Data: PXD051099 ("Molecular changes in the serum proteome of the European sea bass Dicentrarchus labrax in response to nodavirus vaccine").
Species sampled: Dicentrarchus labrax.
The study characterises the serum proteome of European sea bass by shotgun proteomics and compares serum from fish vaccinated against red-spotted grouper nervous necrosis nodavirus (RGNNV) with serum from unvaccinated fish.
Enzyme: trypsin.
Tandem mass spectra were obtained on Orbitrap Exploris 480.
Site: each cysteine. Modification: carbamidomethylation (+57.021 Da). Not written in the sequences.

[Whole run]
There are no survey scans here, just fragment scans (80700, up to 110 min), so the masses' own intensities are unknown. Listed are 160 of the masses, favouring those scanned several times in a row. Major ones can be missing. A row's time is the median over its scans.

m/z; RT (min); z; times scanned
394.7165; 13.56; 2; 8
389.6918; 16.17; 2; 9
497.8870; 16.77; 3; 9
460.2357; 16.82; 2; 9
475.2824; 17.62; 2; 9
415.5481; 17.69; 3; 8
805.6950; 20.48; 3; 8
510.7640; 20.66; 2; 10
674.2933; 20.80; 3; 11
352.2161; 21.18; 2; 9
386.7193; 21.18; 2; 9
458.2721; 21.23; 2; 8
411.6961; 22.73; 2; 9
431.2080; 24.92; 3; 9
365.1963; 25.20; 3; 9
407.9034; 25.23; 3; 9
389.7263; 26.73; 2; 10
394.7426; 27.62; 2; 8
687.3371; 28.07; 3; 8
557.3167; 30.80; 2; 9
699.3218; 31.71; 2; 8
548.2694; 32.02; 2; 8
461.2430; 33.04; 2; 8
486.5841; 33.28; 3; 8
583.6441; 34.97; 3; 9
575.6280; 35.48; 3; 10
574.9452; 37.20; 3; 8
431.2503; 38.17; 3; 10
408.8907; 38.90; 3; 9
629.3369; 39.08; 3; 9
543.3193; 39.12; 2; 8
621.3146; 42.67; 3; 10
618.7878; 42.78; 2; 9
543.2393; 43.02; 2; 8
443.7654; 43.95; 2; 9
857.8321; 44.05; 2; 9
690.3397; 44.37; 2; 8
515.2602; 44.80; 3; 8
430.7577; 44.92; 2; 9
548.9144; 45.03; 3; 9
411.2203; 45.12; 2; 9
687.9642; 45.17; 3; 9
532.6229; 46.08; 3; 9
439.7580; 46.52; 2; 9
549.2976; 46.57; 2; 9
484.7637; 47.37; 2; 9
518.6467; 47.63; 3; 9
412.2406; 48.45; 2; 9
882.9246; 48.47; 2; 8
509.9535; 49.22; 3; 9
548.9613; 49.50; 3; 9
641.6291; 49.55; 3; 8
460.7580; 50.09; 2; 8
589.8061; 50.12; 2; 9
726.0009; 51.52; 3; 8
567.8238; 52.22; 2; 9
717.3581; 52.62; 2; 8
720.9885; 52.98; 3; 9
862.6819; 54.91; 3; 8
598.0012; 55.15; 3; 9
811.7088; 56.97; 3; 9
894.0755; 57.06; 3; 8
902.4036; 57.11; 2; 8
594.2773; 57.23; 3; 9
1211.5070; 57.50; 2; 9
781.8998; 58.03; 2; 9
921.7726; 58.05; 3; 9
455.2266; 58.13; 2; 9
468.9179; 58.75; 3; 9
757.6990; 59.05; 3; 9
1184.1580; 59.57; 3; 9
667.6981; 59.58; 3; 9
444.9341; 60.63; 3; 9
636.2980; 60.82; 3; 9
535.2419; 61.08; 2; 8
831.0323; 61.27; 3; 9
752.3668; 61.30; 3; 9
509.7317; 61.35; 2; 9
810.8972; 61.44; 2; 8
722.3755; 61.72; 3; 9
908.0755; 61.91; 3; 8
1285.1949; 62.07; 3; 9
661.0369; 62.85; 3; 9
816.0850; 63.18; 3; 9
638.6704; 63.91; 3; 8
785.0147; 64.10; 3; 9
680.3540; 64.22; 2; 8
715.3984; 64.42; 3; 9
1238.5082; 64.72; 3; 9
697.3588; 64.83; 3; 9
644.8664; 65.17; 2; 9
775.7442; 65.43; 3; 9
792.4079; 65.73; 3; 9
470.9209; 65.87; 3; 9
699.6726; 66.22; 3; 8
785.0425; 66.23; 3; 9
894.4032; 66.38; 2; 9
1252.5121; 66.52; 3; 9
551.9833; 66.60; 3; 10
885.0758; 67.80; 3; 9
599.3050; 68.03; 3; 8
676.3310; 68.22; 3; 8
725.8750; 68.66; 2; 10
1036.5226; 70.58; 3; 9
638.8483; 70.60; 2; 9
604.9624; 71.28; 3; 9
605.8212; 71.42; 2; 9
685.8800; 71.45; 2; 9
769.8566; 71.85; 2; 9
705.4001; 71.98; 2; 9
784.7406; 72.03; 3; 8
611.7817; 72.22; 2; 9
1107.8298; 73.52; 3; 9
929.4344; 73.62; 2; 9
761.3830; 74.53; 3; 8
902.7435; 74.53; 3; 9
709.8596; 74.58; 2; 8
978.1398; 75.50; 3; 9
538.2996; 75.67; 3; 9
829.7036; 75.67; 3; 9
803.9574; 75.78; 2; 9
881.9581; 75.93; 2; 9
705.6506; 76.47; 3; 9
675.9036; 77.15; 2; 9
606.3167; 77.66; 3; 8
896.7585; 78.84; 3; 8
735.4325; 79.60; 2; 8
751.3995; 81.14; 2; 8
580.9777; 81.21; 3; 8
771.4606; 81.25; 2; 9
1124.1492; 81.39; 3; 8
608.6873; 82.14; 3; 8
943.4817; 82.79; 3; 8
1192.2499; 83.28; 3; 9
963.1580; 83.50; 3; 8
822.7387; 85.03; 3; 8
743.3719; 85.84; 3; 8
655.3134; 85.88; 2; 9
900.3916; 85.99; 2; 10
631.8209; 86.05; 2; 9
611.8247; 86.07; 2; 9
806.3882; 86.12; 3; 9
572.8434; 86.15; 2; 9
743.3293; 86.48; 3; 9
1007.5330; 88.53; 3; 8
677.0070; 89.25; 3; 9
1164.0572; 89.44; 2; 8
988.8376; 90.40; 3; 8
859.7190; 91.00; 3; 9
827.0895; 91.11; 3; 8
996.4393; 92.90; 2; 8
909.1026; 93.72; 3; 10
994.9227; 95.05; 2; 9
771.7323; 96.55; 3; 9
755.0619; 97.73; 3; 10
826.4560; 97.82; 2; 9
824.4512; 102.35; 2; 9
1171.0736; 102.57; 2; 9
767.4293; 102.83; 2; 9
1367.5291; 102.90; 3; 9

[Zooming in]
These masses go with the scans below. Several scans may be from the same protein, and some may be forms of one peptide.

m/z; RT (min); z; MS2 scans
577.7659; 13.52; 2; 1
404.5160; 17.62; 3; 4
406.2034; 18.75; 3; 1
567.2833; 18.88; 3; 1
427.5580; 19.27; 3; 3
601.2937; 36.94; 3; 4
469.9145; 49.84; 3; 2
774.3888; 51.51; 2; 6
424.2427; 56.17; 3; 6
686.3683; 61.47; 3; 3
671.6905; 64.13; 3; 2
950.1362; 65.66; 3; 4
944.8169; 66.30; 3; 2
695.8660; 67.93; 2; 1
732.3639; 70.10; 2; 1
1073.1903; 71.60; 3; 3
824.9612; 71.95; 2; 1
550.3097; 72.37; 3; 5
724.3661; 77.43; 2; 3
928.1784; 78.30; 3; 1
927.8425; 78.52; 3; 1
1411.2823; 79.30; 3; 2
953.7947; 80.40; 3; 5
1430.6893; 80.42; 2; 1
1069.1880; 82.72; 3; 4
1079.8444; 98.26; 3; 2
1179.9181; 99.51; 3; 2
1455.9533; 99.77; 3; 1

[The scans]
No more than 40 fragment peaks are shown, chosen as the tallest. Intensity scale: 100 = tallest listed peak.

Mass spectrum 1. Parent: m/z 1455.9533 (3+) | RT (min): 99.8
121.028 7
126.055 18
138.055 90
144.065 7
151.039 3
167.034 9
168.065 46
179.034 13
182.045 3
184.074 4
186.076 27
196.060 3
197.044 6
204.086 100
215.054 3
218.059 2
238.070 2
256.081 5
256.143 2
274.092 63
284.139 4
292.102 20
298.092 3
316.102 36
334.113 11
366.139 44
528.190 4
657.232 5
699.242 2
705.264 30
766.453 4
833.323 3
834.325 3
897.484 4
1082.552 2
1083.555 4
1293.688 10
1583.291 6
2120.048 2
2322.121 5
Sequence: unassigned

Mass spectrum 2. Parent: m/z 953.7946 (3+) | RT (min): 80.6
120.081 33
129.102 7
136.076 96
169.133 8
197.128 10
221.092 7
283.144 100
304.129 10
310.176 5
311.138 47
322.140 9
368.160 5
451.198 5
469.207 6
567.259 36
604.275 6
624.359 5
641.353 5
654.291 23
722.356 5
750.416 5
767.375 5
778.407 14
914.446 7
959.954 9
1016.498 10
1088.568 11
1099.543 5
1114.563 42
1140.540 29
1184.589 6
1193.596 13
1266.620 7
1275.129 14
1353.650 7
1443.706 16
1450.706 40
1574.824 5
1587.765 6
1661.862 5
Sequence: YFYGTPVITTEHPGGVPEFISPCYK, firm, 99%
From: a variant or close relative of Alpha-2-macroglobulin (LOC127362165, A0A8P4G730)
Assigned peaks:
imm F: 120.08
y1-H2O: 129.10
imm Y: 136.08
internal PV-CO: 169.13
internal PV: 197.13
internal YG: 221.09
a2: 283.14
internal YGT-H2O: 304.13
y2: 310.18
b2: 311.14
internal YGT: 322.14
internal FYG: 368.16
internal FYGT: 469.21
y4: 567.26
internal PVITTE: 641.35
y5: 654.29
y6: 767.38
y7: 914.45
y17²⁺: 959.95
y18²⁺: 1016.50
y20²⁺: 1114.56
y9: 1140.54
y22-H2O²⁺: 1184.59
y22²⁺: 1193.60
y23²⁺: 1275.13
y12: 1353.65
y13: 1450.71
y14: 1587.77

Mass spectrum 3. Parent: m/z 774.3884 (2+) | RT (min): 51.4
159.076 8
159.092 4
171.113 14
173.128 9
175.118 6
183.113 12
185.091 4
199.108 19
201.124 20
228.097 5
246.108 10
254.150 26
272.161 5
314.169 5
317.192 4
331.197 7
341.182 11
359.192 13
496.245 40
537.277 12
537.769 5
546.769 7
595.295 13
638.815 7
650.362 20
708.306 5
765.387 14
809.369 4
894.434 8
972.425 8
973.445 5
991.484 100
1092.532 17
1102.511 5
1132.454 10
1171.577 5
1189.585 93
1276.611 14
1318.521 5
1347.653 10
Sequence: LSASPTPEDLGYAAR, firm, 99%
From: a variant or close relative of Alpha-2-macroglobulin (LOC127362165, A0A8P4G730)
Assigned peaks:
internal SA: 159.08
internal LG: 171.11
a2: 173.13
y1: 175.12
b2-H2O: 183.11
internal SP: 185.09
internal PT: 199.11
b2: 201.12
internal SAS-H2O: 228.10
internal SAS: 246.11
b3-H2O: 254.15
b3: 272.16
y3: 317.19
a4: 331.20
b4-H2O: 341.18
b4: 359.19
y9²⁺: 496.25
y5: 537.28
y10-H2O²⁺: 537.77
y10²⁺: 546.77
y11²⁺: 595.30
y12²⁺: 638.82
y6: 650.36
y7: 765.39
y8: 894.43
y9: 991.48
y10: 1092.53
y11-H2O: 1171.58
y11: 1189.59
y12: 1276.61
y13: 1347.65

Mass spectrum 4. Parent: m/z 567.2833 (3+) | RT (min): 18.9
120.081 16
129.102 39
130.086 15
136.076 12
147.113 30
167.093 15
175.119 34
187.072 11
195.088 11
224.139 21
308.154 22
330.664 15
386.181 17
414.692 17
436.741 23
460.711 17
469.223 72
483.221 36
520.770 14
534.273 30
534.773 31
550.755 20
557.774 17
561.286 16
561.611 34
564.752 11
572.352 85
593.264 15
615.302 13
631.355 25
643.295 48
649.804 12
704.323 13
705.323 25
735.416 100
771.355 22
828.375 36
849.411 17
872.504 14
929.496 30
Sequence: GREYHQGHYGLVQR, firm, 99%
From: a variant or close relative of Alpha-2-macroglobulin (LOC127362165, A0A8P4G730)
Assigned peaks:
imm Y: 136.08
internal GH-CO: 167.09
y1: 175.12
internal GH: 195.09
b6²⁺: 386.18
b7²⁺: 414.69
y7²⁺: 436.74
b8²⁺: 483.22
y9-NH3²⁺: 520.77
precursor-H2O³⁺: 561.29
precursor-NH3³⁺: 561.61
b9²⁺: 564.75
y5: 572.35
b10²⁺: 593.26
a5: 615.30
b5: 643.30
b11²⁺: 649.80
y6: 735.42
b6: 771.36
b7: 828.38
y8: 929.50

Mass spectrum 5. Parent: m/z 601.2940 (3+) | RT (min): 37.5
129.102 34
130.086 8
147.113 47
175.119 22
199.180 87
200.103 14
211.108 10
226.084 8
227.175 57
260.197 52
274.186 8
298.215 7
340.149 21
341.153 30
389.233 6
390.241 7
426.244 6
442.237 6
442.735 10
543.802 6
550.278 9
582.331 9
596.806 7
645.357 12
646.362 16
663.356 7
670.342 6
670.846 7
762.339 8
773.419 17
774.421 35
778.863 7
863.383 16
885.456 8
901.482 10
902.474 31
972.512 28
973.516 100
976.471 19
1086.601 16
Sequence: KNGCFEQSGKLFNNR isolated at M+3, tentative, 50% or KN[+0.9840]GCFEQSGKLFNNR isolated at M+2, speculative, 35%
From: a variant or close relative of Alpha-2-macroglobulin (LOC127362165, A0A8P4G730)
Assigned peaks for the first candidate:
y1: 175.12
y4: 550.28
y10²⁺: 596.81
y5: 663.36
y11²⁺: 670.34
y11²⁺ iso1: 670.85
y6-NH3: 774.42
y13²⁺: 778.86

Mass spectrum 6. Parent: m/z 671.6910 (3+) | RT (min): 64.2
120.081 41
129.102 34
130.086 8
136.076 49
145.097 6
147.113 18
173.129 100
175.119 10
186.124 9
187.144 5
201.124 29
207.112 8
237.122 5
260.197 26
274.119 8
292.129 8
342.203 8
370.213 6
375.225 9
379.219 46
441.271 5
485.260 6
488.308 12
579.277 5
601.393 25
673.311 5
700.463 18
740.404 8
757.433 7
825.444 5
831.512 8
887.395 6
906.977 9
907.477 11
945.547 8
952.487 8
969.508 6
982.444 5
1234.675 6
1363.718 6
Sequence: SLYTGKESTTNMVILDIK, firm, 99%
From: a variant or close relative of Alpha-2-macroglobulin (LOC127362165, A0A8P4G730)
Assigned peaks:
y1-H2O: 129.10
y1-NH3: 130.09
imm Y: 136.08
y1: 147.11
a2: 173.13
internal GK: 186.12
b2: 201.12
y2: 260.20
internal ILD: 342.20
y3: 375.23
internal VILD: 441.27
y4: 488.31
y5: 601.39
y6: 700.46
y15²⁺: 825.44
y16²⁺: 906.98
y16²⁺ iso1: 907.48
y8: 945.55
y11: 1234.68
y12: 1363.72

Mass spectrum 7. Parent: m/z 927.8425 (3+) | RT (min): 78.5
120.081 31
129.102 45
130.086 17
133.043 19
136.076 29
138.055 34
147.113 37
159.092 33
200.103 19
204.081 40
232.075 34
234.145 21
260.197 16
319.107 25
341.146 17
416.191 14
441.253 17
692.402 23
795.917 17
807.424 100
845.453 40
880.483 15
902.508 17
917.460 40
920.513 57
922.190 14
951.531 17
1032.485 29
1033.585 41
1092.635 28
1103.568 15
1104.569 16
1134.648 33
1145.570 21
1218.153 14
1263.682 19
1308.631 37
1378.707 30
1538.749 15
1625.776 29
Sequence: GALLVDRVEQKEDHVLVYIQELSK, good, 90%
From: a variant or close relative of Alpha-2-macroglobulin (LOC127362165, A0A8P4G730)
Assigned peaks:
y1-H2O: 129.10
y1-NH3: 130.09
imm Y: 136.08
y1: 147.11
y2: 234.15
b14²⁺: 795.92
b15²⁺: 845.45
y7: 880.48
b17²⁺: 951.53
y9: 1092.64
b21²⁺: 1218.15
Probably mixed in: AQSFIYIDPTNIEESK, charge 2, m/z 927.96; its peaks: b2 200.10, y8 917.46, y9 1032.49, y10 1145.57, y11 1308.63

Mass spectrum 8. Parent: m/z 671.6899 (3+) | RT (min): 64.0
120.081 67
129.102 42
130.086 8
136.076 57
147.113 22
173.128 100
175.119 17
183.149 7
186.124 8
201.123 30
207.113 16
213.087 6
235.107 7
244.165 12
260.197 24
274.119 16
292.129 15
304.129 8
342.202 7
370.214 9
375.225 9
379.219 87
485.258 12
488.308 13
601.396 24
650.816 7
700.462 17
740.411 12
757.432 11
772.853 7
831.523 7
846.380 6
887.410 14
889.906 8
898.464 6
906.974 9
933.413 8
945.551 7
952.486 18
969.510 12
Same precursor as scan 6 and at about the same time. The peaks in common include that scan's y1, y2, y3, y4, y5, y6, y8 and y16²⁺.
Sequence: SLYTGKESTTNMVILDIK, good, 90%
From: a variant or close relative of Alpha-2-macroglobulin (LOC127362165, A0A8P4G730)
Assigned peaks:
y1-H2O: 129.10
y1-NH3: 130.09
imm Y: 136.08
y1: 147.11
a2: 173.13
internal GK: 186.12
b2: 201.12
y2: 260.20
internal ILD: 342.20
y3: 375.23
y4: 488.31
y5: 601.40
y6: 700.46
y16-NH3²⁺: 898.46
y16²⁺: 906.97
y8: 945.55

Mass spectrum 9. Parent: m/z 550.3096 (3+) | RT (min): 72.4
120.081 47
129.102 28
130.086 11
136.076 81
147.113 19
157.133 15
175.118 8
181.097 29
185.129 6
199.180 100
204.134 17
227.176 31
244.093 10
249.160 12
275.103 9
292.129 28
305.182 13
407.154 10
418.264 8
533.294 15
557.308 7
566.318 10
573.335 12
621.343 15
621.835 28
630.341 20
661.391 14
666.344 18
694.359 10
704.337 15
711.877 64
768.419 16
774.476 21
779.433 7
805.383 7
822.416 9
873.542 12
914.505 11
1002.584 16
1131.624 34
Sequence: LLYQEEVLKDITGK, firm, 99%
From: a variant or close relative of Alpha-2-macroglobulin (LOC127362165, A0A8P4G730)
Assigned peaks:
y1-H2O: 129.10
y1-NH3: 130.09
imm Y: 136.08
y1: 147.11
a2: 199.18
y2: 204.13
b2: 227.18
internal YQ: 292.13
y3: 305.18
y4: 418.26
y5: 533.29
y10-H2O²⁺: 557.31
y10²⁺: 566.32
y11-H2O²⁺: 621.34
y11-NH3²⁺: 621.84
y11²⁺: 630.34
y6: 661.39
y12²⁺: 711.88
y13²⁺: 768.42
y7: 774.48
y8: 873.54
y9: 1002.58
y10: 1131.62

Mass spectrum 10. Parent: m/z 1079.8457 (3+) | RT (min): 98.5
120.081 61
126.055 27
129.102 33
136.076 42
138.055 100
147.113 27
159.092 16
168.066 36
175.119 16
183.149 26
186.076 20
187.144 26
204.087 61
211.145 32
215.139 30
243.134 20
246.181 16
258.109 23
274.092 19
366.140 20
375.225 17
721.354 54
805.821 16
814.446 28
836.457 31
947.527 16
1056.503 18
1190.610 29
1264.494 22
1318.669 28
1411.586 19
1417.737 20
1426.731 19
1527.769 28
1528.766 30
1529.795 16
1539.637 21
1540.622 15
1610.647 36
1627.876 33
Sequence: TSSEAFHSCEQFQAPLVQNEMVQTLEVK, good, 90%
From: a variant or close relative of Alpha-2-macroglobulin (LOC127362165, A0A8P4G730)
Assigned peaks:
imm F: 120.08
y1-H2O: 129.10
y1: 147.11
y2: 246.18
b3-H2O: 258.11
y3: 375.23
y14²⁺: 814.45
y8: 947.53
y10: 1190.61
b11: 1264.49
y11: 1318.67
y12: 1417.74
b14: 1610.65
y14: 1627.88

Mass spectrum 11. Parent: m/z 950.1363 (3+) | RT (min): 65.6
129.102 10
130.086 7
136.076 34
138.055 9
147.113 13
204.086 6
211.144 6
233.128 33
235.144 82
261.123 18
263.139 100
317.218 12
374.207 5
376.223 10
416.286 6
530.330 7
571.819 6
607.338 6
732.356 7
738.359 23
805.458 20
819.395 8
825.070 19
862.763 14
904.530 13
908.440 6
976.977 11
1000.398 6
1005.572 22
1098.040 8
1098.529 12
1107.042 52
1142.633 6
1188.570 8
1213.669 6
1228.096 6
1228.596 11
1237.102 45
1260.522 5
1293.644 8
Sequence: YVLPYPYHDEKDDAHTVFQNVGLK, firm, 99%
From: a variant or close relative of Alpha-2-macroglobulin (LOC127362165, A0A8P4G730)
Assigned peaks:
y1-H2O: 129.10
y1-NH3: 130.09
imm Y: 136.08
y1: 147.11
internal LP: 211.14
internal PY-CO: 233.13
a2: 235.14
internal PY: 261.12
b2: 263.14
y3: 317.22
internal LPY: 374.21
b3: 376.22
y4: 416.29
y5: 530.33
y10²⁺: 571.82
y11²⁺: 607.34
y7: 805.46
y21³⁺: 825.07
y22³⁺: 862.76
y8: 904.53
y16²⁺: 908.44
y17²⁺: 976.98
y9: 1005.57
y19-H2O²⁺: 1098.04
y19-NH3²⁺: 1098.53
y19²⁺: 1107.04
y10: 1142.63
y20²⁺: 1188.57
y11: 1213.67
y21-H2O²⁺: 1228.10
y21-H2O²⁺ iso1: 1228.60
y21²⁺: 1237.10
y22²⁺: 1293.64

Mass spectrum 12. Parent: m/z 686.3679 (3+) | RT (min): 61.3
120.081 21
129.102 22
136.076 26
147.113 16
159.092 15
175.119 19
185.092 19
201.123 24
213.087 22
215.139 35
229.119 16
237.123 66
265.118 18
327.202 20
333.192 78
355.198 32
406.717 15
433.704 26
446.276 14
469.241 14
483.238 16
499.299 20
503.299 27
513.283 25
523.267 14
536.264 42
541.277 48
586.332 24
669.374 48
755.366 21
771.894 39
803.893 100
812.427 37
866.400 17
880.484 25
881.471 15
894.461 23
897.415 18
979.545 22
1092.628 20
Compared with scan 7, this peptide measures about 724.42 Da lighter. The peaks in common include scan 7's y1, y7 and y9. Moved by the same mass, divided by the ion's charge: scan 7's b14²⁺ to 433.70 (b7²⁺ here), b15²⁺ to 483.24 (b8²⁺ here).
Sequence: VEQKEDHVLVYIQELSK, good, 90%
From: a variant or close relative of Alpha-2-macroglobulin (LOC127362165, A0A8P4G730)
Assigned peaks:
y1-H2O: 129.10
imm Y: 136.08
y1: 147.11
a2: 201.12
b2: 229.12
b7²⁺: 433.70
b8²⁺: 483.24
b7: 866.40
y7: 880.48
y8: 979.55
y9: 1092.63

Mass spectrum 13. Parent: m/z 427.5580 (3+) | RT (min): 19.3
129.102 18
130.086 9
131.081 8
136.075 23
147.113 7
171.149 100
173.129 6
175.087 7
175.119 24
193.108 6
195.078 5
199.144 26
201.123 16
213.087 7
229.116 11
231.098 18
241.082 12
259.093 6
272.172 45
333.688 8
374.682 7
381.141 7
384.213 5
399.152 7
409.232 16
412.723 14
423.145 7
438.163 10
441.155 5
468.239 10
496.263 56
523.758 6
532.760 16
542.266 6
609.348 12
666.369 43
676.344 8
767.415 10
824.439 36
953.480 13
Sequence: VVEEGTGISHPR, firm, 99%
From: a variant or close relative of Alpha-2-macroglobulin (LOC127362165, A0A8P4G730)
Assigned peaks:
a2: 171.15
internal IS-CO: 173.13
y1: 175.12
b2: 199.14
internal IS: 201.12
internal VE: 229.12
internal EE-CO: 231.10
internal EE-H2O: 241.08
internal EE: 259.09
y2: 272.17
y6²⁺: 333.69
y7²⁺: 384.21
y3: 409.23
y8²⁺: 412.72
y9-H2O²⁺: 468.24
y4: 496.26
y10-H2O²⁺: 532.76
y5: 609.35
y6: 666.37
y7: 767.42
y8: 824.44
y9: 953.48

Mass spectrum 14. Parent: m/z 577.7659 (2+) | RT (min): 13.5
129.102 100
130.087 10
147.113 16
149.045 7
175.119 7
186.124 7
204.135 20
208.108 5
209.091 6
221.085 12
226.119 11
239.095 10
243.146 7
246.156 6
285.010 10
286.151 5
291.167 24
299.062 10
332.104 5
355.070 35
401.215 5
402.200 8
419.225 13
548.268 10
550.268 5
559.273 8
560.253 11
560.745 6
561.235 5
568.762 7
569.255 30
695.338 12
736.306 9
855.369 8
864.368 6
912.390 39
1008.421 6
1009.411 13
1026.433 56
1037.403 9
Sequence: KNGCFEQSGK, firm, 99%
From: a variant or close relative of Alpha-2-macroglobulin (LOC127362165, A0A8P4G730)
Assigned peaks:
y1-H2O: 129.10
y1-NH3: 130.09
y1: 147.11
y2-H2O: 186.12
y2: 204.14
b2-NH3: 226.12
b2: 243.15
y3: 291.17
internal NGC: 332.10
y4-H2O: 401.22
y4-NH3: 402.20
y4: 419.23
y5: 548.27
precursor-H2O²⁺: 568.76
precursor-NH3²⁺: 569.26
y6: 695.34
b6: 736.31
y7: 855.37
b7: 864.37
y8: 912.39
b9: 1008.42
y9-NH3: 1009.41
y9: 1026.43

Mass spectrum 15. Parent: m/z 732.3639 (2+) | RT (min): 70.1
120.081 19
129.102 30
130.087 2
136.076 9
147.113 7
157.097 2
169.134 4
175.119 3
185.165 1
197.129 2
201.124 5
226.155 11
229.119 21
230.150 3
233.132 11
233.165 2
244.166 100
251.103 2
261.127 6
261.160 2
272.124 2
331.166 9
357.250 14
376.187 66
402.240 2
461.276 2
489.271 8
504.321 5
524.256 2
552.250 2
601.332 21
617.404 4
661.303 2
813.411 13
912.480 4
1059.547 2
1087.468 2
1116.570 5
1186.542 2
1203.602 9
Sequence: M[+15.9949]LSGFVPDPESLR, firm, 99%
From: a variant or close relative of Alpha-2-macroglobulin (LOC127362165, A0A8P4G730)
Assigned peaks:
imm F: 120.08
y1: 175.12
b2-CH4SO: 197.13
a2: 233.13
b2: 261.13
a5: 524.26
b5: 552.25
y5: 601.33
y7: 813.41
y8: 912.48
y9: 1059.55
y10: 1116.57
y11: 1203.60

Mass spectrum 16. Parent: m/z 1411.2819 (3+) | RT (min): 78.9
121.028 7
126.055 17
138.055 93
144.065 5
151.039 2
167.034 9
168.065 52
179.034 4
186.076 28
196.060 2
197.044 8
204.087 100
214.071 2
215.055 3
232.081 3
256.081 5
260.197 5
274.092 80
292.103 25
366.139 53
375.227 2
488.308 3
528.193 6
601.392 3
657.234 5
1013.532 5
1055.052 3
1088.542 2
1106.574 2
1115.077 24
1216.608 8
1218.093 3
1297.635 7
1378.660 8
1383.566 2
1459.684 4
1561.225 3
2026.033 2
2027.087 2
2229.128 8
Sequence: SLYSGKEN[+2204.7724]TTNMVILDIK isolated at M+1, good, 90%
From: a variant or close relative of Alpha-2-macroglobulin (LOC127362165, A0A8P4G730)
Assigned peaks:
HexNAc fragment oxonium: 138.06
HexNAc fragment oxonium: 144.07
HexNAc-2H2O oxonium: 168.07
HexNAc-H2O oxonium: 186.08
HexNAc oxonium: 204.09
y2: 260.20
NeuAc-H2O oxonium: 274.09
NeuAc oxonium: 292.10
HexHexNAc oxonium: 366.14
y3: 375.23
y4: 488.31
Hex2HexNAc oxonium: 528.19
y5: 601.39
HexHexNAcNeuAc oxonium: 657.23
Y0²⁺: 1013.53
Y1²⁺: 1115.08
Y2²⁺: 1216.61
Y3²⁺: 1297.64
Y4²⁺: 1378.66
Y5²⁺: 1459.68
Y0: 2026.03
Y1: 2229.13

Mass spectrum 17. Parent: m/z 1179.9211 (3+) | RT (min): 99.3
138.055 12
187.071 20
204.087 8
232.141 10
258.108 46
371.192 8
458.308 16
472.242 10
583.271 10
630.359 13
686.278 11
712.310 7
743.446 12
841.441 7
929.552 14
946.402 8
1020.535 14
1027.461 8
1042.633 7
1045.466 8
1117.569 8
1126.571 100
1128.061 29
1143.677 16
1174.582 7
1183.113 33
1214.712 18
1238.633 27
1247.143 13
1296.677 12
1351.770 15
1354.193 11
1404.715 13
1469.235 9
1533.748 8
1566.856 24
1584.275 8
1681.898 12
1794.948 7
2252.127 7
Sequence: GEALTEETDVQLPDNMIDGSAHATLSVLGDILGR, firm, 99%
From: a variant or close relative of Alpha-2-macroglobulin (LOC127362165, A0A8P4G730)
Assigned peaks:
b2: 187.07
y2: 232.14
b3: 258.11
b4: 371.19
y4: 458.31
b5: 472.24
b6-H2O: 583.27
y6: 630.36
internal PDNMID: 686.28
b7-H2O: 712.31
y7: 743.45
y17²⁺: 841.44
y9: 929.55
b9: 946.40
y20²⁺: 1020.54
b10-H2O: 1027.46
y10: 1042.63
b10: 1045.47
y22-H2O²⁺: 1117.57
y22²⁺: 1126.57
y11: 1143.68
y23-NH3²⁺: 1174.58
y23²⁺: 1183.11
y12: 1214.71
y24-NH3²⁺: 1238.63
y24²⁺: 1247.14
y25²⁺: 1296.68
y13: 1351.77
y26²⁺: 1354.19
y27²⁺: 1404.72
y28²⁺: 1469.24
y29²⁺: 1533.75
y16: 1566.86
y30²⁺: 1584.28
y17: 1681.90
y18: 1794.95
y22: 2252.13

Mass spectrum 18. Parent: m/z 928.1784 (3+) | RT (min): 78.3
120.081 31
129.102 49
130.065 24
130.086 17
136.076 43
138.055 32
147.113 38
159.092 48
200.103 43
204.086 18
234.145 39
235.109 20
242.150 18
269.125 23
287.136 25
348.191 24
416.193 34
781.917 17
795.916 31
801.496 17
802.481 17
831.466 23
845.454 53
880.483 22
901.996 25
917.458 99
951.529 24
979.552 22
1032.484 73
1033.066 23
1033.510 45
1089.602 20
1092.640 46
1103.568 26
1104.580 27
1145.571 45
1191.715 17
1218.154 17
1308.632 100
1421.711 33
Sequence: GALLVDRVEQKEDHVLVYIQELSK isolated at M+1, good, 90%
From: a variant or close relative of Alpha-2-macroglobulin (LOC127362165, A0A8P4G730)
Assigned peaks:
y1-H2O: 129.10
y1-NH3: 130.09
imm Y: 136.08
y1: 147.11
y2: 234.15
b3: 242.15
b14²⁺: 795.92
b15²⁺: 845.45
y7: 880.48
b16²⁺: 902.00
b17²⁺: 951.53
y8: 979.55
b18²⁺: 1033.07
b19²⁺: 1089.60
y9: 1092.64
y10: 1191.72
b21²⁺: 1218.15

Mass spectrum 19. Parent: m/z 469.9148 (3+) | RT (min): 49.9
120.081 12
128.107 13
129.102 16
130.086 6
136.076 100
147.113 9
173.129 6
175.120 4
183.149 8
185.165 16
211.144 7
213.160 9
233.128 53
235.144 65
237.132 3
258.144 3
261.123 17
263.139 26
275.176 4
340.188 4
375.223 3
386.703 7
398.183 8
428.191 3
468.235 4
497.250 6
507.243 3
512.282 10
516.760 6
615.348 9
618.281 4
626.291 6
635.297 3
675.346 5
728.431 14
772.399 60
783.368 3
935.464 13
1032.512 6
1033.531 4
Sequence: YVLPYPYHVEK, firm, 99%
From: a variant or close relative of Alpha-2-macroglobulin (LOC127362165, A0A8P4G730)
Assigned peaks:
y1-H2O: 129.10
y1-NH3: 130.09
imm Y: 136.08
y1: 147.11
internal LP-CO: 183.15
internal VL-CO: 185.17
internal LP: 211.14
internal VL: 213.16
internal PY-CO: 233.13
a2: 235.14
internal HV: 237.13
y2-H2O: 258.14
internal PY: 261.12
b2: 263.14
y3: 375.22
y6²⁺: 386.70
internal PYH: 398.18
y7²⁺: 468.24
internal PYHV: 497.25
y4: 512.28
y8²⁺: 516.76
internal PYHVE: 626.29
y5: 675.35
y6: 772.40
y7: 935.46
y8: 1032.51

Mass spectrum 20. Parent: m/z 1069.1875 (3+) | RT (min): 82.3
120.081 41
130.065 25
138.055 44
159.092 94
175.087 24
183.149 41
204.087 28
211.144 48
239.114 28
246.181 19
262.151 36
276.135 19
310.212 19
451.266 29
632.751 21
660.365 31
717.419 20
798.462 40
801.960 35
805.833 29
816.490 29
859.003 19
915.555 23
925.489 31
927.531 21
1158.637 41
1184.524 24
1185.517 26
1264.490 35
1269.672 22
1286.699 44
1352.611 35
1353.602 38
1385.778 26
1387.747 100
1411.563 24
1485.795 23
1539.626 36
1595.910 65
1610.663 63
Sequence: TSSEAFHSCEQFQAPLVQNEVVQTLEVK, good, 90%
From: a variant or close relative of Alpha-2-macroglobulin (LOC127362165, A0A8P4G730)
Assigned peaks:
imm F: 120.08
internal PL-CO: 183.15
internal PL: 211.14
y2: 246.18
internal QF: 276.14
internal PLV: 310.21
b11²⁺: 632.75
y6: 717.42
y14²⁺: 798.46
b14²⁺: 805.83
y7: 816.49
y8: 915.56
y10: 1158.64
b11: 1264.49
y11-NH3: 1269.67
y11: 1286.70
y12: 1385.78
b12: 1411.56
b13: 1539.63
y14: 1595.91
b14: 1610.66

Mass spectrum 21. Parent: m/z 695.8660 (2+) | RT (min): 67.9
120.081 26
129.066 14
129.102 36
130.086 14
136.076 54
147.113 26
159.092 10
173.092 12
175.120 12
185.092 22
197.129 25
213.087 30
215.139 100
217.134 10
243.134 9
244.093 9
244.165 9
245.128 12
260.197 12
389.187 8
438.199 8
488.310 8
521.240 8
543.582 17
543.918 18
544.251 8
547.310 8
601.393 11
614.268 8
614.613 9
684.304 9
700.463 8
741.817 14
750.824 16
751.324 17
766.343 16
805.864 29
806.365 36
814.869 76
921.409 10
Sequence: ENTTNMVILDIK, good, 90%
From: a variant or close relative of Alpha-2-macroglobulin (LOC127362165, A0A8P4G730)
Assigned peaks:
y1-H2O: 129.10
y1-NH3: 130.09
y1: 147.11
b2: 244.09
y2: 260.20
y4: 488.31
y5: 601.39
y6: 700.46

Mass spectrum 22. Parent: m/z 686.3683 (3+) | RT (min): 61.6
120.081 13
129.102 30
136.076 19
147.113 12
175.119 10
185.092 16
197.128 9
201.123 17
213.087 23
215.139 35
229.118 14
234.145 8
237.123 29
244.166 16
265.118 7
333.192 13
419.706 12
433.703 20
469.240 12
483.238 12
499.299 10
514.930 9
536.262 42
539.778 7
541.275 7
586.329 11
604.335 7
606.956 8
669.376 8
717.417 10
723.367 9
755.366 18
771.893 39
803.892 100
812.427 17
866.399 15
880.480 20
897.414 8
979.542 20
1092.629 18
Same precursor as scan 12 and at about the same time. The peaks in common include that scan's b2, b7, b7²⁺, b8²⁺, y1, y7, y8 and y9.
Sequence: VEQKEDHVLVYIQELSK, firm, 99%
From: a variant or close relative of Alpha-2-macroglobulin (LOC127362165, A0A8P4G730)
Assigned peaks:
y1-H2O: 129.10
imm Y: 136.08
y1: 147.11
a2: 201.12
b2: 229.12
y2: 234.15
b7²⁺: 433.70
b8²⁺: 483.24
b9²⁺: 539.78
y5: 604.34
y6: 717.42
b7: 866.40
y7: 880.48
y8: 979.54
y9: 1092.63

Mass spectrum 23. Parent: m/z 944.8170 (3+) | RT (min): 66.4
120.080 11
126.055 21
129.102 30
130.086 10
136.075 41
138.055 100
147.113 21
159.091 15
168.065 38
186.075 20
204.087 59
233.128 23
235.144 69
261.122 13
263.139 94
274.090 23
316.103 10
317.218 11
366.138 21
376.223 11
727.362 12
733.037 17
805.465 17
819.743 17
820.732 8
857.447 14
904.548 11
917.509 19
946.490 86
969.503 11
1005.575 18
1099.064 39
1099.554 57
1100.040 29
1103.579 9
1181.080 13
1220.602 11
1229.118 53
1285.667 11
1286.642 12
Compared with scan 19, this peptide measures about 1424.71 Da heavier. Recurring here: scan 19's b2 and y1. Moved by the same mass, divided by the ion's charge: scan 19's y6²⁺ to 1099.06 (y19²⁺ here), y8²⁺ to 1229.12 (y21²⁺ here).
Sequence: YVLPYPYHVEKDDAHTVFQNVGLK, good, 90%
From: a variant or close relative of Alpha-2-macroglobulin (LOC127362165, A0A8P4G730)
Assigned peaks:
imm F: 120.08
y1-H2O: 129.10
y1-NH3: 130.09
imm Y: 136.08
y1: 147.11
a2: 235.14
b2: 263.14
y3: 317.22
b3: 376.22
y7: 805.47
y21³⁺: 819.74
y22³⁺: 857.45
y9: 1005.58
y19²⁺: 1099.06
y21-NH3²⁺: 1220.60
y21²⁺: 1229.12
y22²⁺: 1285.67

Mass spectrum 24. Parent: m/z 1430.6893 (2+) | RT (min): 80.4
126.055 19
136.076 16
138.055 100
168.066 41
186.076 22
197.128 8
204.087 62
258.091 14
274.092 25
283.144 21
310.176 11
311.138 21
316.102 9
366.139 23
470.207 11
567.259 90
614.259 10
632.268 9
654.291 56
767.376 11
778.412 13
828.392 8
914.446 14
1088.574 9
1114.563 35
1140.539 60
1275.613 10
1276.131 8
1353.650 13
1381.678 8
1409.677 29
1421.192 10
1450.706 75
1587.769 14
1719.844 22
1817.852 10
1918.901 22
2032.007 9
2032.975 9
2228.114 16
Sequence: YFYGTPVITTEHPGGVPEFISPCYK isolated at M+1, firm, 99%
From: a variant or close relative of Alpha-2-macroglobulin (LOC127362165, A0A8P4G730)
Assigned peaks:
imm Y: 136.08
internal PV: 197.13
internal PC: 258.09
a2: 283.14
y2: 310.18
b2: 311.14
y3: 470.21
y4: 567.26
b5-H2O: 614.26
b5: 632.27
y5: 654.29
y6: 767.38
b7: 828.39
y7: 914.45
y20²⁺: 1114.56
y9: 1140.54
b23²⁺: 1275.61
y12: 1353.65
a12: 1381.68
b12: 1409.68
precursor-H2O²⁺: 1421.19
y13: 1450.71
y14: 1587.77
b16: 1719.84
y16: 1817.85
y17: 1918.90
y20: 2228.11

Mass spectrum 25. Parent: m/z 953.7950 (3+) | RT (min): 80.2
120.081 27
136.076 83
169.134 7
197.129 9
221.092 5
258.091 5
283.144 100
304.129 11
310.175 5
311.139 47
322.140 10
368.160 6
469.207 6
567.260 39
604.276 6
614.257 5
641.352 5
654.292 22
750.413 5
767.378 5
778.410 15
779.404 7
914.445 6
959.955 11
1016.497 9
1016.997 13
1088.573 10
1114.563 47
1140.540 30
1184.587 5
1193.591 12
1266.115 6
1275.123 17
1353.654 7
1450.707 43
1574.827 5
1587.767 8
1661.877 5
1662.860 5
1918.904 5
The same precursor as scan 2 and at about the same time. Shared peaks include scan 2's y12, y13, y14, y17²⁺, y18²⁺, y20²⁺, y22²⁺ and y23²⁺.
Sequence: YFYGTPVITTEHPGGVPEFISPCYK, firm, 99%
From: a variant or close relative of Alpha-2-macroglobulin (LOC127362165, A0A8P4G730)
Assigned peaks:
imm F: 120.08
imm Y: 136.08
internal PV-CO: 169.13
internal PV: 197.13
internal YG: 221.09
internal PC: 258.09
a2: 283.14
internal YGT-H2O: 304.13
y2: 310.18
b2: 311.14
internal YGT: 322.14
internal FYG: 368.16
internal FYGT: 469.21
y4: 567.26
b5-H2O: 614.26
internal PVITTE: 641.35
y5: 654.29
y6: 767.38
y7: 914.45
y17²⁺: 959.96
y18²⁺: 1016.50
y18²⁺ iso1: 1017.00
y20²⁺: 1114.56
y9: 1140.54
y22-H2O²⁺: 1184.59
y22²⁺: 1193.59
y23-H2O²⁺: 1266.12
y23²⁺: 1275.12
y12: 1353.65
y13: 1450.71
y14: 1587.77
y17: 1918.90

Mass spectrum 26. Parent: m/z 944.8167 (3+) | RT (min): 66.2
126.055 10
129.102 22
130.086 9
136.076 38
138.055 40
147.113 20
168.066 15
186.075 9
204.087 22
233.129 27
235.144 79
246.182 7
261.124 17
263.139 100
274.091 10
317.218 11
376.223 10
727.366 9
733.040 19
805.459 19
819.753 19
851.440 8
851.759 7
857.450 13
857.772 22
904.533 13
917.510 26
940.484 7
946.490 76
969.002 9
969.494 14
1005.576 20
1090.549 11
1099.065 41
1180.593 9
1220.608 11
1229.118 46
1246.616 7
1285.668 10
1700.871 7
The same precursor as scan 23 and at about the same time. Recurring here: scan 23's y1, y3, y7, y9, y19²⁺, y21²⁺, y21³⁺ and y22²⁺.
Sequence: YVLPYPYHVEKDDAHTVFQNVGLK, good, 90%
From: a variant or close relative of Alpha-2-macroglobulin (LOC127362165, A0A8P4G730)
Assigned peaks:
y1-H2O: 129.10
y1-NH3: 130.09
imm Y: 136.08
y1: 147.11
internal PY-CO: 233.13
a2: 235.14
internal PY: 261.12
b2: 263.14
y3: 317.22
b3: 376.22
y7: 805.46
y21³⁺: 819.75
y8: 904.53
y17²⁺: 969.00
y9: 1005.58
y19-NH3²⁺: 1090.55
y19²⁺: 1099.07
y20²⁺: 1180.59
y21-NH3²⁺: 1220.61
y21²⁺: 1229.12
y22²⁺: 1285.67
y15: 1700.87

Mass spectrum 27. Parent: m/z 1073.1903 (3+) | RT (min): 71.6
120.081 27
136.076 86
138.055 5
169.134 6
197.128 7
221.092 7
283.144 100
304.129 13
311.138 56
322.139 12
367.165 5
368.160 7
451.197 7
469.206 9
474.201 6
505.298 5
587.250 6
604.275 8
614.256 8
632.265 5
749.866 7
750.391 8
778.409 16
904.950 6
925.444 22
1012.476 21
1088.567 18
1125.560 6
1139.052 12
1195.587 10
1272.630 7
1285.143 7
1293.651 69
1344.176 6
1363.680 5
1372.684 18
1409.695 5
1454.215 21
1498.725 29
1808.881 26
Compared with scan 25, this peptide measures about 358.19 Da heavier. Recurring here: that scan's b2. Shifted by that mass: that scan's y4 to 925.44 (y7 here), y5 to 1012.48 (y8 here), y6 to 1125.56 (y9 here), y9 to 1498.73 (y12 here), y13 to 1808.88 (y16 here).
Sequence: YFYGTPVITTEHPGGVPEFISPCYKETK, good, 90%
From: a variant or close relative of Alpha-2-macroglobulin (LOC127362165, A0A8P4G730)
Assigned peaks:
imm F: 120.08
imm Y: 136.08
internal PV-CO: 169.13
internal PV: 197.13
internal YG: 221.09
a2: 283.14
internal YGT-H2O: 304.13
b2: 311.14
internal YGT: 322.14
internal FYG: 368.16
internal FYGT: 469.21
b3: 474.20
y4: 505.30
a5: 604.28
b5-H2O: 614.26
b5: 632.27
y12²⁺: 749.87
y16²⁺: 904.95
y7: 925.44
y8: 1012.48
y9: 1125.56
y20²⁺: 1139.05
b22²⁺: 1195.59
y23-NH3²⁺: 1285.14
y23²⁺: 1293.65
y24²⁺: 1344.18
y25-H2O²⁺: 1363.68
y25²⁺: 1372.68
y26²⁺: 1454.22
y12: 1498.73
y16: 1808.88

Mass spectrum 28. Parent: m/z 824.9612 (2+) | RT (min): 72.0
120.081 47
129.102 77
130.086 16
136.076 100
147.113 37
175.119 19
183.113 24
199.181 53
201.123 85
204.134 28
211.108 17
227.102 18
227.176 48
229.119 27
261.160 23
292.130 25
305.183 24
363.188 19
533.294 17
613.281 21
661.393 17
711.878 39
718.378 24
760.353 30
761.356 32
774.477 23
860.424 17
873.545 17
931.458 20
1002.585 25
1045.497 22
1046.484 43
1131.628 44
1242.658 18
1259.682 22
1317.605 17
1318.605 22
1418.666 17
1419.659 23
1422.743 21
Same neutral mass as scan 9, in a different charge state and at about the same time. The peaks in common include that scan's y3, y5, y6, y7, y8, y9, y10 and y12²⁺.
Sequence: LLYQEEVLKDITGK, firm, 99%
From: a variant or close relative of Alpha-2-macroglobulin (LOC127362165, A0A8P4G730)
Assigned peaks:
y1-H2O: 129.10
y1-NH3: 130.09
imm Y: 136.08
y1: 147.11
a2: 199.18
internal EV-CO: 201.12
y2: 204.13
internal EV-H2O: 211.11
b2: 227.18
internal EV: 229.12
internal YQ: 292.13
y3: 305.18
y5: 533.29
y6: 661.39
y12²⁺: 711.88
y7: 774.48
y8: 873.55
y9: 1002.59
y10: 1131.63
y11-NH3: 1242.66
y11: 1259.68
y12: 1422.74

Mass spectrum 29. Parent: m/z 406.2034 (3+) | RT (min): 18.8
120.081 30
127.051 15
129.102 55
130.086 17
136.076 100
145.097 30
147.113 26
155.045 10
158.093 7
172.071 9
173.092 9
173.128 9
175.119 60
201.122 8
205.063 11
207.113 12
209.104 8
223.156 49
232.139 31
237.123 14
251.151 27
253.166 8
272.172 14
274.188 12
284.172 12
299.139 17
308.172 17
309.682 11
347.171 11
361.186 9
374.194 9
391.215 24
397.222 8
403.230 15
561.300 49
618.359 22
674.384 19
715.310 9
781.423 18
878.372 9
Sequence: GNTYYSKEVR, firm, 99%
From: a variant or close relative of Alpha-2-macroglobulin (LOC127362165, A0A8P4G730)
Assigned peaks:
imm Y: 136.08
b2-NH3: 155.05
y1-NH3: 158.09
b2: 172.07
y1: 175.12
y2: 274.19
y5²⁺: 309.68
y6²⁺: 391.22
y3: 403.23
y5: 618.36
y6: 781.42

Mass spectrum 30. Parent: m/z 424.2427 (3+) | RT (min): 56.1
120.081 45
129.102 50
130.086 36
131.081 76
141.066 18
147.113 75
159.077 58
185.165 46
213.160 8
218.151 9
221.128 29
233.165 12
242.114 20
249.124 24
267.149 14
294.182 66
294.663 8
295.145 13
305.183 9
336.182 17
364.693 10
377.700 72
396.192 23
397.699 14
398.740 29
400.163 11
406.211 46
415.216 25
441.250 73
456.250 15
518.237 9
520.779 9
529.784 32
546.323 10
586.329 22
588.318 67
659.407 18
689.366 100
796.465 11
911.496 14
Sequence: VLFDHLQLSAK, firm, 99%
From: a variant or close relative of Alpha-2-macroglobulin (LOC127362165, A0A8P4G730)
Assigned peaks:
imm F: 120.08
y1-H2O: 129.10
y1-NH3: 130.09
y1: 147.11
a2: 185.17
b2: 213.16
y2: 218.15
y3: 305.18
y7²⁺: 398.74
internal FDH: 400.16
y8²⁺: 456.25
y9-H2O²⁺: 520.78
y9²⁺: 529.78
y5: 546.32
y10²⁺: 586.33
y6: 659.41
y7: 796.47
y8: 911.50

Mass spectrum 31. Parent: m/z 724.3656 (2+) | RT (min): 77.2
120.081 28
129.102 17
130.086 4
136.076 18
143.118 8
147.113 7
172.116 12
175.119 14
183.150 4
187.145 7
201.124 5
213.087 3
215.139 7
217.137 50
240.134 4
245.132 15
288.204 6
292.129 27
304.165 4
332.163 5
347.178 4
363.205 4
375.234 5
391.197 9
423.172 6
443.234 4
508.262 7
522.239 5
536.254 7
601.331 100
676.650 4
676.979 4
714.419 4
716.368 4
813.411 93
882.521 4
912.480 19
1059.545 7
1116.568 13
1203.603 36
Compared with scan 15, this peptide measures about 16.00 Da lighter. Recurring here: that scan's y1, y5, y7, y8, y9, y10 and y11. Moved by the same mass: that scan's b2 to 245.13, b5 to 536.25.
Sequence: MLSGFVPDPESLR, firm, 99%
From: a variant or close relative of Alpha-2-macroglobulin (LOC127362165, A0A8P4G730)
Assigned peaks:
imm F: 120.08
y1: 175.12
internal LS: 201.12
internal PD: 213.09
a2: 217.14
b2: 245.13
y2: 288.20
internal SGF: 292.13
internal GFV: 304.17
b3: 332.16
y3: 375.23
internal SGFV: 391.20
a5: 508.26
b5: 536.25
y5: 601.33
y7: 813.41
y8: 912.48
y9: 1059.55
y10: 1116.57
y11: 1203.60

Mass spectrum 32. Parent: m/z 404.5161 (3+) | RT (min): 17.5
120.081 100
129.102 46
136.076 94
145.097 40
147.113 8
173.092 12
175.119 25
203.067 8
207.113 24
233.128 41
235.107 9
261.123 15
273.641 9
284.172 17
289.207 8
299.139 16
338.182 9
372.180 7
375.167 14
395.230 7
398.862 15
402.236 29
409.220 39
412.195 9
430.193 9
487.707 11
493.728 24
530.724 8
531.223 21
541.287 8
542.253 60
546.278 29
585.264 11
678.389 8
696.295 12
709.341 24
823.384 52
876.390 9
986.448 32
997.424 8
Sequence: TAYYQDADHK, firm, 99%
From: a variant or close relative of Alpha-2-macroglobulin (LOC127362165, A0A8P4G730)
Assigned peaks:
y1-H2O: 129.10
imm Y: 136.08
a2: 145.10
y1: 147.11
b2: 173.09
y2: 284.17
y5: 585.26
y6-NH3: 696.30
y7: 876.39
Probably mixed in: KPYNYHAYR, charge 3, m/z 404.54; its peaks: y1 175.12, y2 338.18, y3 409.22, y4 546.28, y5 709.34, y6 823.38, y7 986.45

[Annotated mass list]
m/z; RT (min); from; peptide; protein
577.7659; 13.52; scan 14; KNGCFEQSGK; a variant or close relative of Alpha-2-macroglobulin (A0A8P4G730)
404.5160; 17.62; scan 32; TAYYQDADHK; a variant or close relative of Alpha-2-macroglobulin (A0A8P4G730)
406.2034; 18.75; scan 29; GNTYYSKEVR; a variant or close relative of Alpha-2-macroglobulin (A0A8P4G730)
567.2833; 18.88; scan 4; GREYHQGHYGLVQR; a variant or close relative of Alpha-2-macroglobulin (A0A8P4G730)
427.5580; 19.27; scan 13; VVEEGTGISHPR; a variant or close relative of Alpha-2-macroglobulin (A0A8P4G730)
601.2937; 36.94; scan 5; KNGCFEQSGKLFNNR isolated at M+3 (uncertain); a variant or close relative of Alpha-2-macroglobulin (A0A8P4G730)
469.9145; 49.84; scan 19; YVLPYPYHVEK; a variant or close relative of Alpha-2-macroglobulin (A0A8P4G730)
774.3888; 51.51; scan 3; LSASPTPEDLGYAAR; a variant or close relative of Alpha-2-macroglobulin (A0A8P4G730)
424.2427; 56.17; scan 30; VLFDHLQLSAK; a variant or close relative of Alpha-2-macroglobulin (A0A8P4G730)
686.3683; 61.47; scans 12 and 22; VEQKEDHVLVYIQELSK; a variant or close relative of Alpha-2-macroglobulin (A0A8P4G730)
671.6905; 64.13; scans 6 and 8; SLYTGKESTTNMVILDIK; a variant or close relative of Alpha-2-macroglobulin (A0A8P4G730)
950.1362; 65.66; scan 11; YVLPYPYHDEKDDAHTVFQNVGLK; a variant or close relative of Alpha-2-macroglobulin (A0A8P4G730)
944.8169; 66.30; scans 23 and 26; YVLPYPYHVEKDDAHTVFQNVGLK; a variant or close relative of Alpha-2-macroglobulin (A0A8P4G730)
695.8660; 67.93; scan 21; ENTTNMVILDIK; a variant or close relative of Alpha-2-macroglobulin (A0A8P4G730)
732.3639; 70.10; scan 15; M[+15.9949]LSGFVPDPESLR; a variant or close relative of Alpha-2-macroglobulin (A0A8P4G730)
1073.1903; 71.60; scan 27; YFYGTPVITTEHPGGVPEFISPCYKETK; a variant or close relative of Alpha-2-macroglobulin (A0A8P4G730)
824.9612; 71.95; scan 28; LLYQEEVLKDITGK; a variant or close relative of Alpha-2-macroglobulin (A0A8P4G730)
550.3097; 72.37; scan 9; LLYQEEVLKDITGK; a variant or close relative of Alpha-2-macroglobulin (A0A8P4G730)
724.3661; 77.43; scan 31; MLSGFVPDPESLR; a variant or close relative of Alpha-2-macroglobulin (A0A8P4G730)
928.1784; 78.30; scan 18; GALLVDRVEQKEDHVLVYIQELSK isolated at M+1; a variant or close relative of Alpha-2-macroglobulin (A0A8P4G730)
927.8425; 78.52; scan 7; GALLVDRVEQKEDHVLVYIQELSK; a variant or close relative of Alpha-2-macroglobulin (A0A8P4G730)
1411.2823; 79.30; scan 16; SLYSGKEN[+2204.7724]TTNMVILDIK isolated at M+1; a variant or close relative of Alpha-2-macroglobulin (A0A8P4G730)
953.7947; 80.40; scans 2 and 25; YFYGTPVITTEHPGGVPEFISPCYK; a variant or close relative of Alpha-2-macroglobulin (A0A8P4G730)
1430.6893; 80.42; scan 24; YFYGTPVITTEHPGGVPEFISPCYK isolated at M+1; a variant or close relative of Alpha-2-macroglobulin (A0A8P4G730)
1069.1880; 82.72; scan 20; TSSEAFHSCEQFQAPLVQNEVVQTLEVK; a variant or close relative of Alpha-2-macroglobulin (A0A8P4G730)
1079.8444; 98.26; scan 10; TSSEAFHSCEQFQAPLVQNEMVQTLEVK; a variant or close relative of Alpha-2-macroglobulin (A0A8P4G730)
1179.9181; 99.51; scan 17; GEALTEETDVQLPDNMIDGSAHATLSVLGDILGR; a variant or close relative of Alpha-2-macroglobulin (A0A8P4G730)
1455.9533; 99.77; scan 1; unassigned; -

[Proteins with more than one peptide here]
- Scans 2, 3, 4, 5, 6, 7, 8, 9, 10, 11, 12, 13, 14, 15, 16, 17, 18, 19, 20, 21, 22, 23, 24, 25, 26, 27, 28, 29, 30, 31 and 32: 23 peptides of Alpha-2-macroglobulin (LOC127362165, A0A8P4G730) or of its close relatives.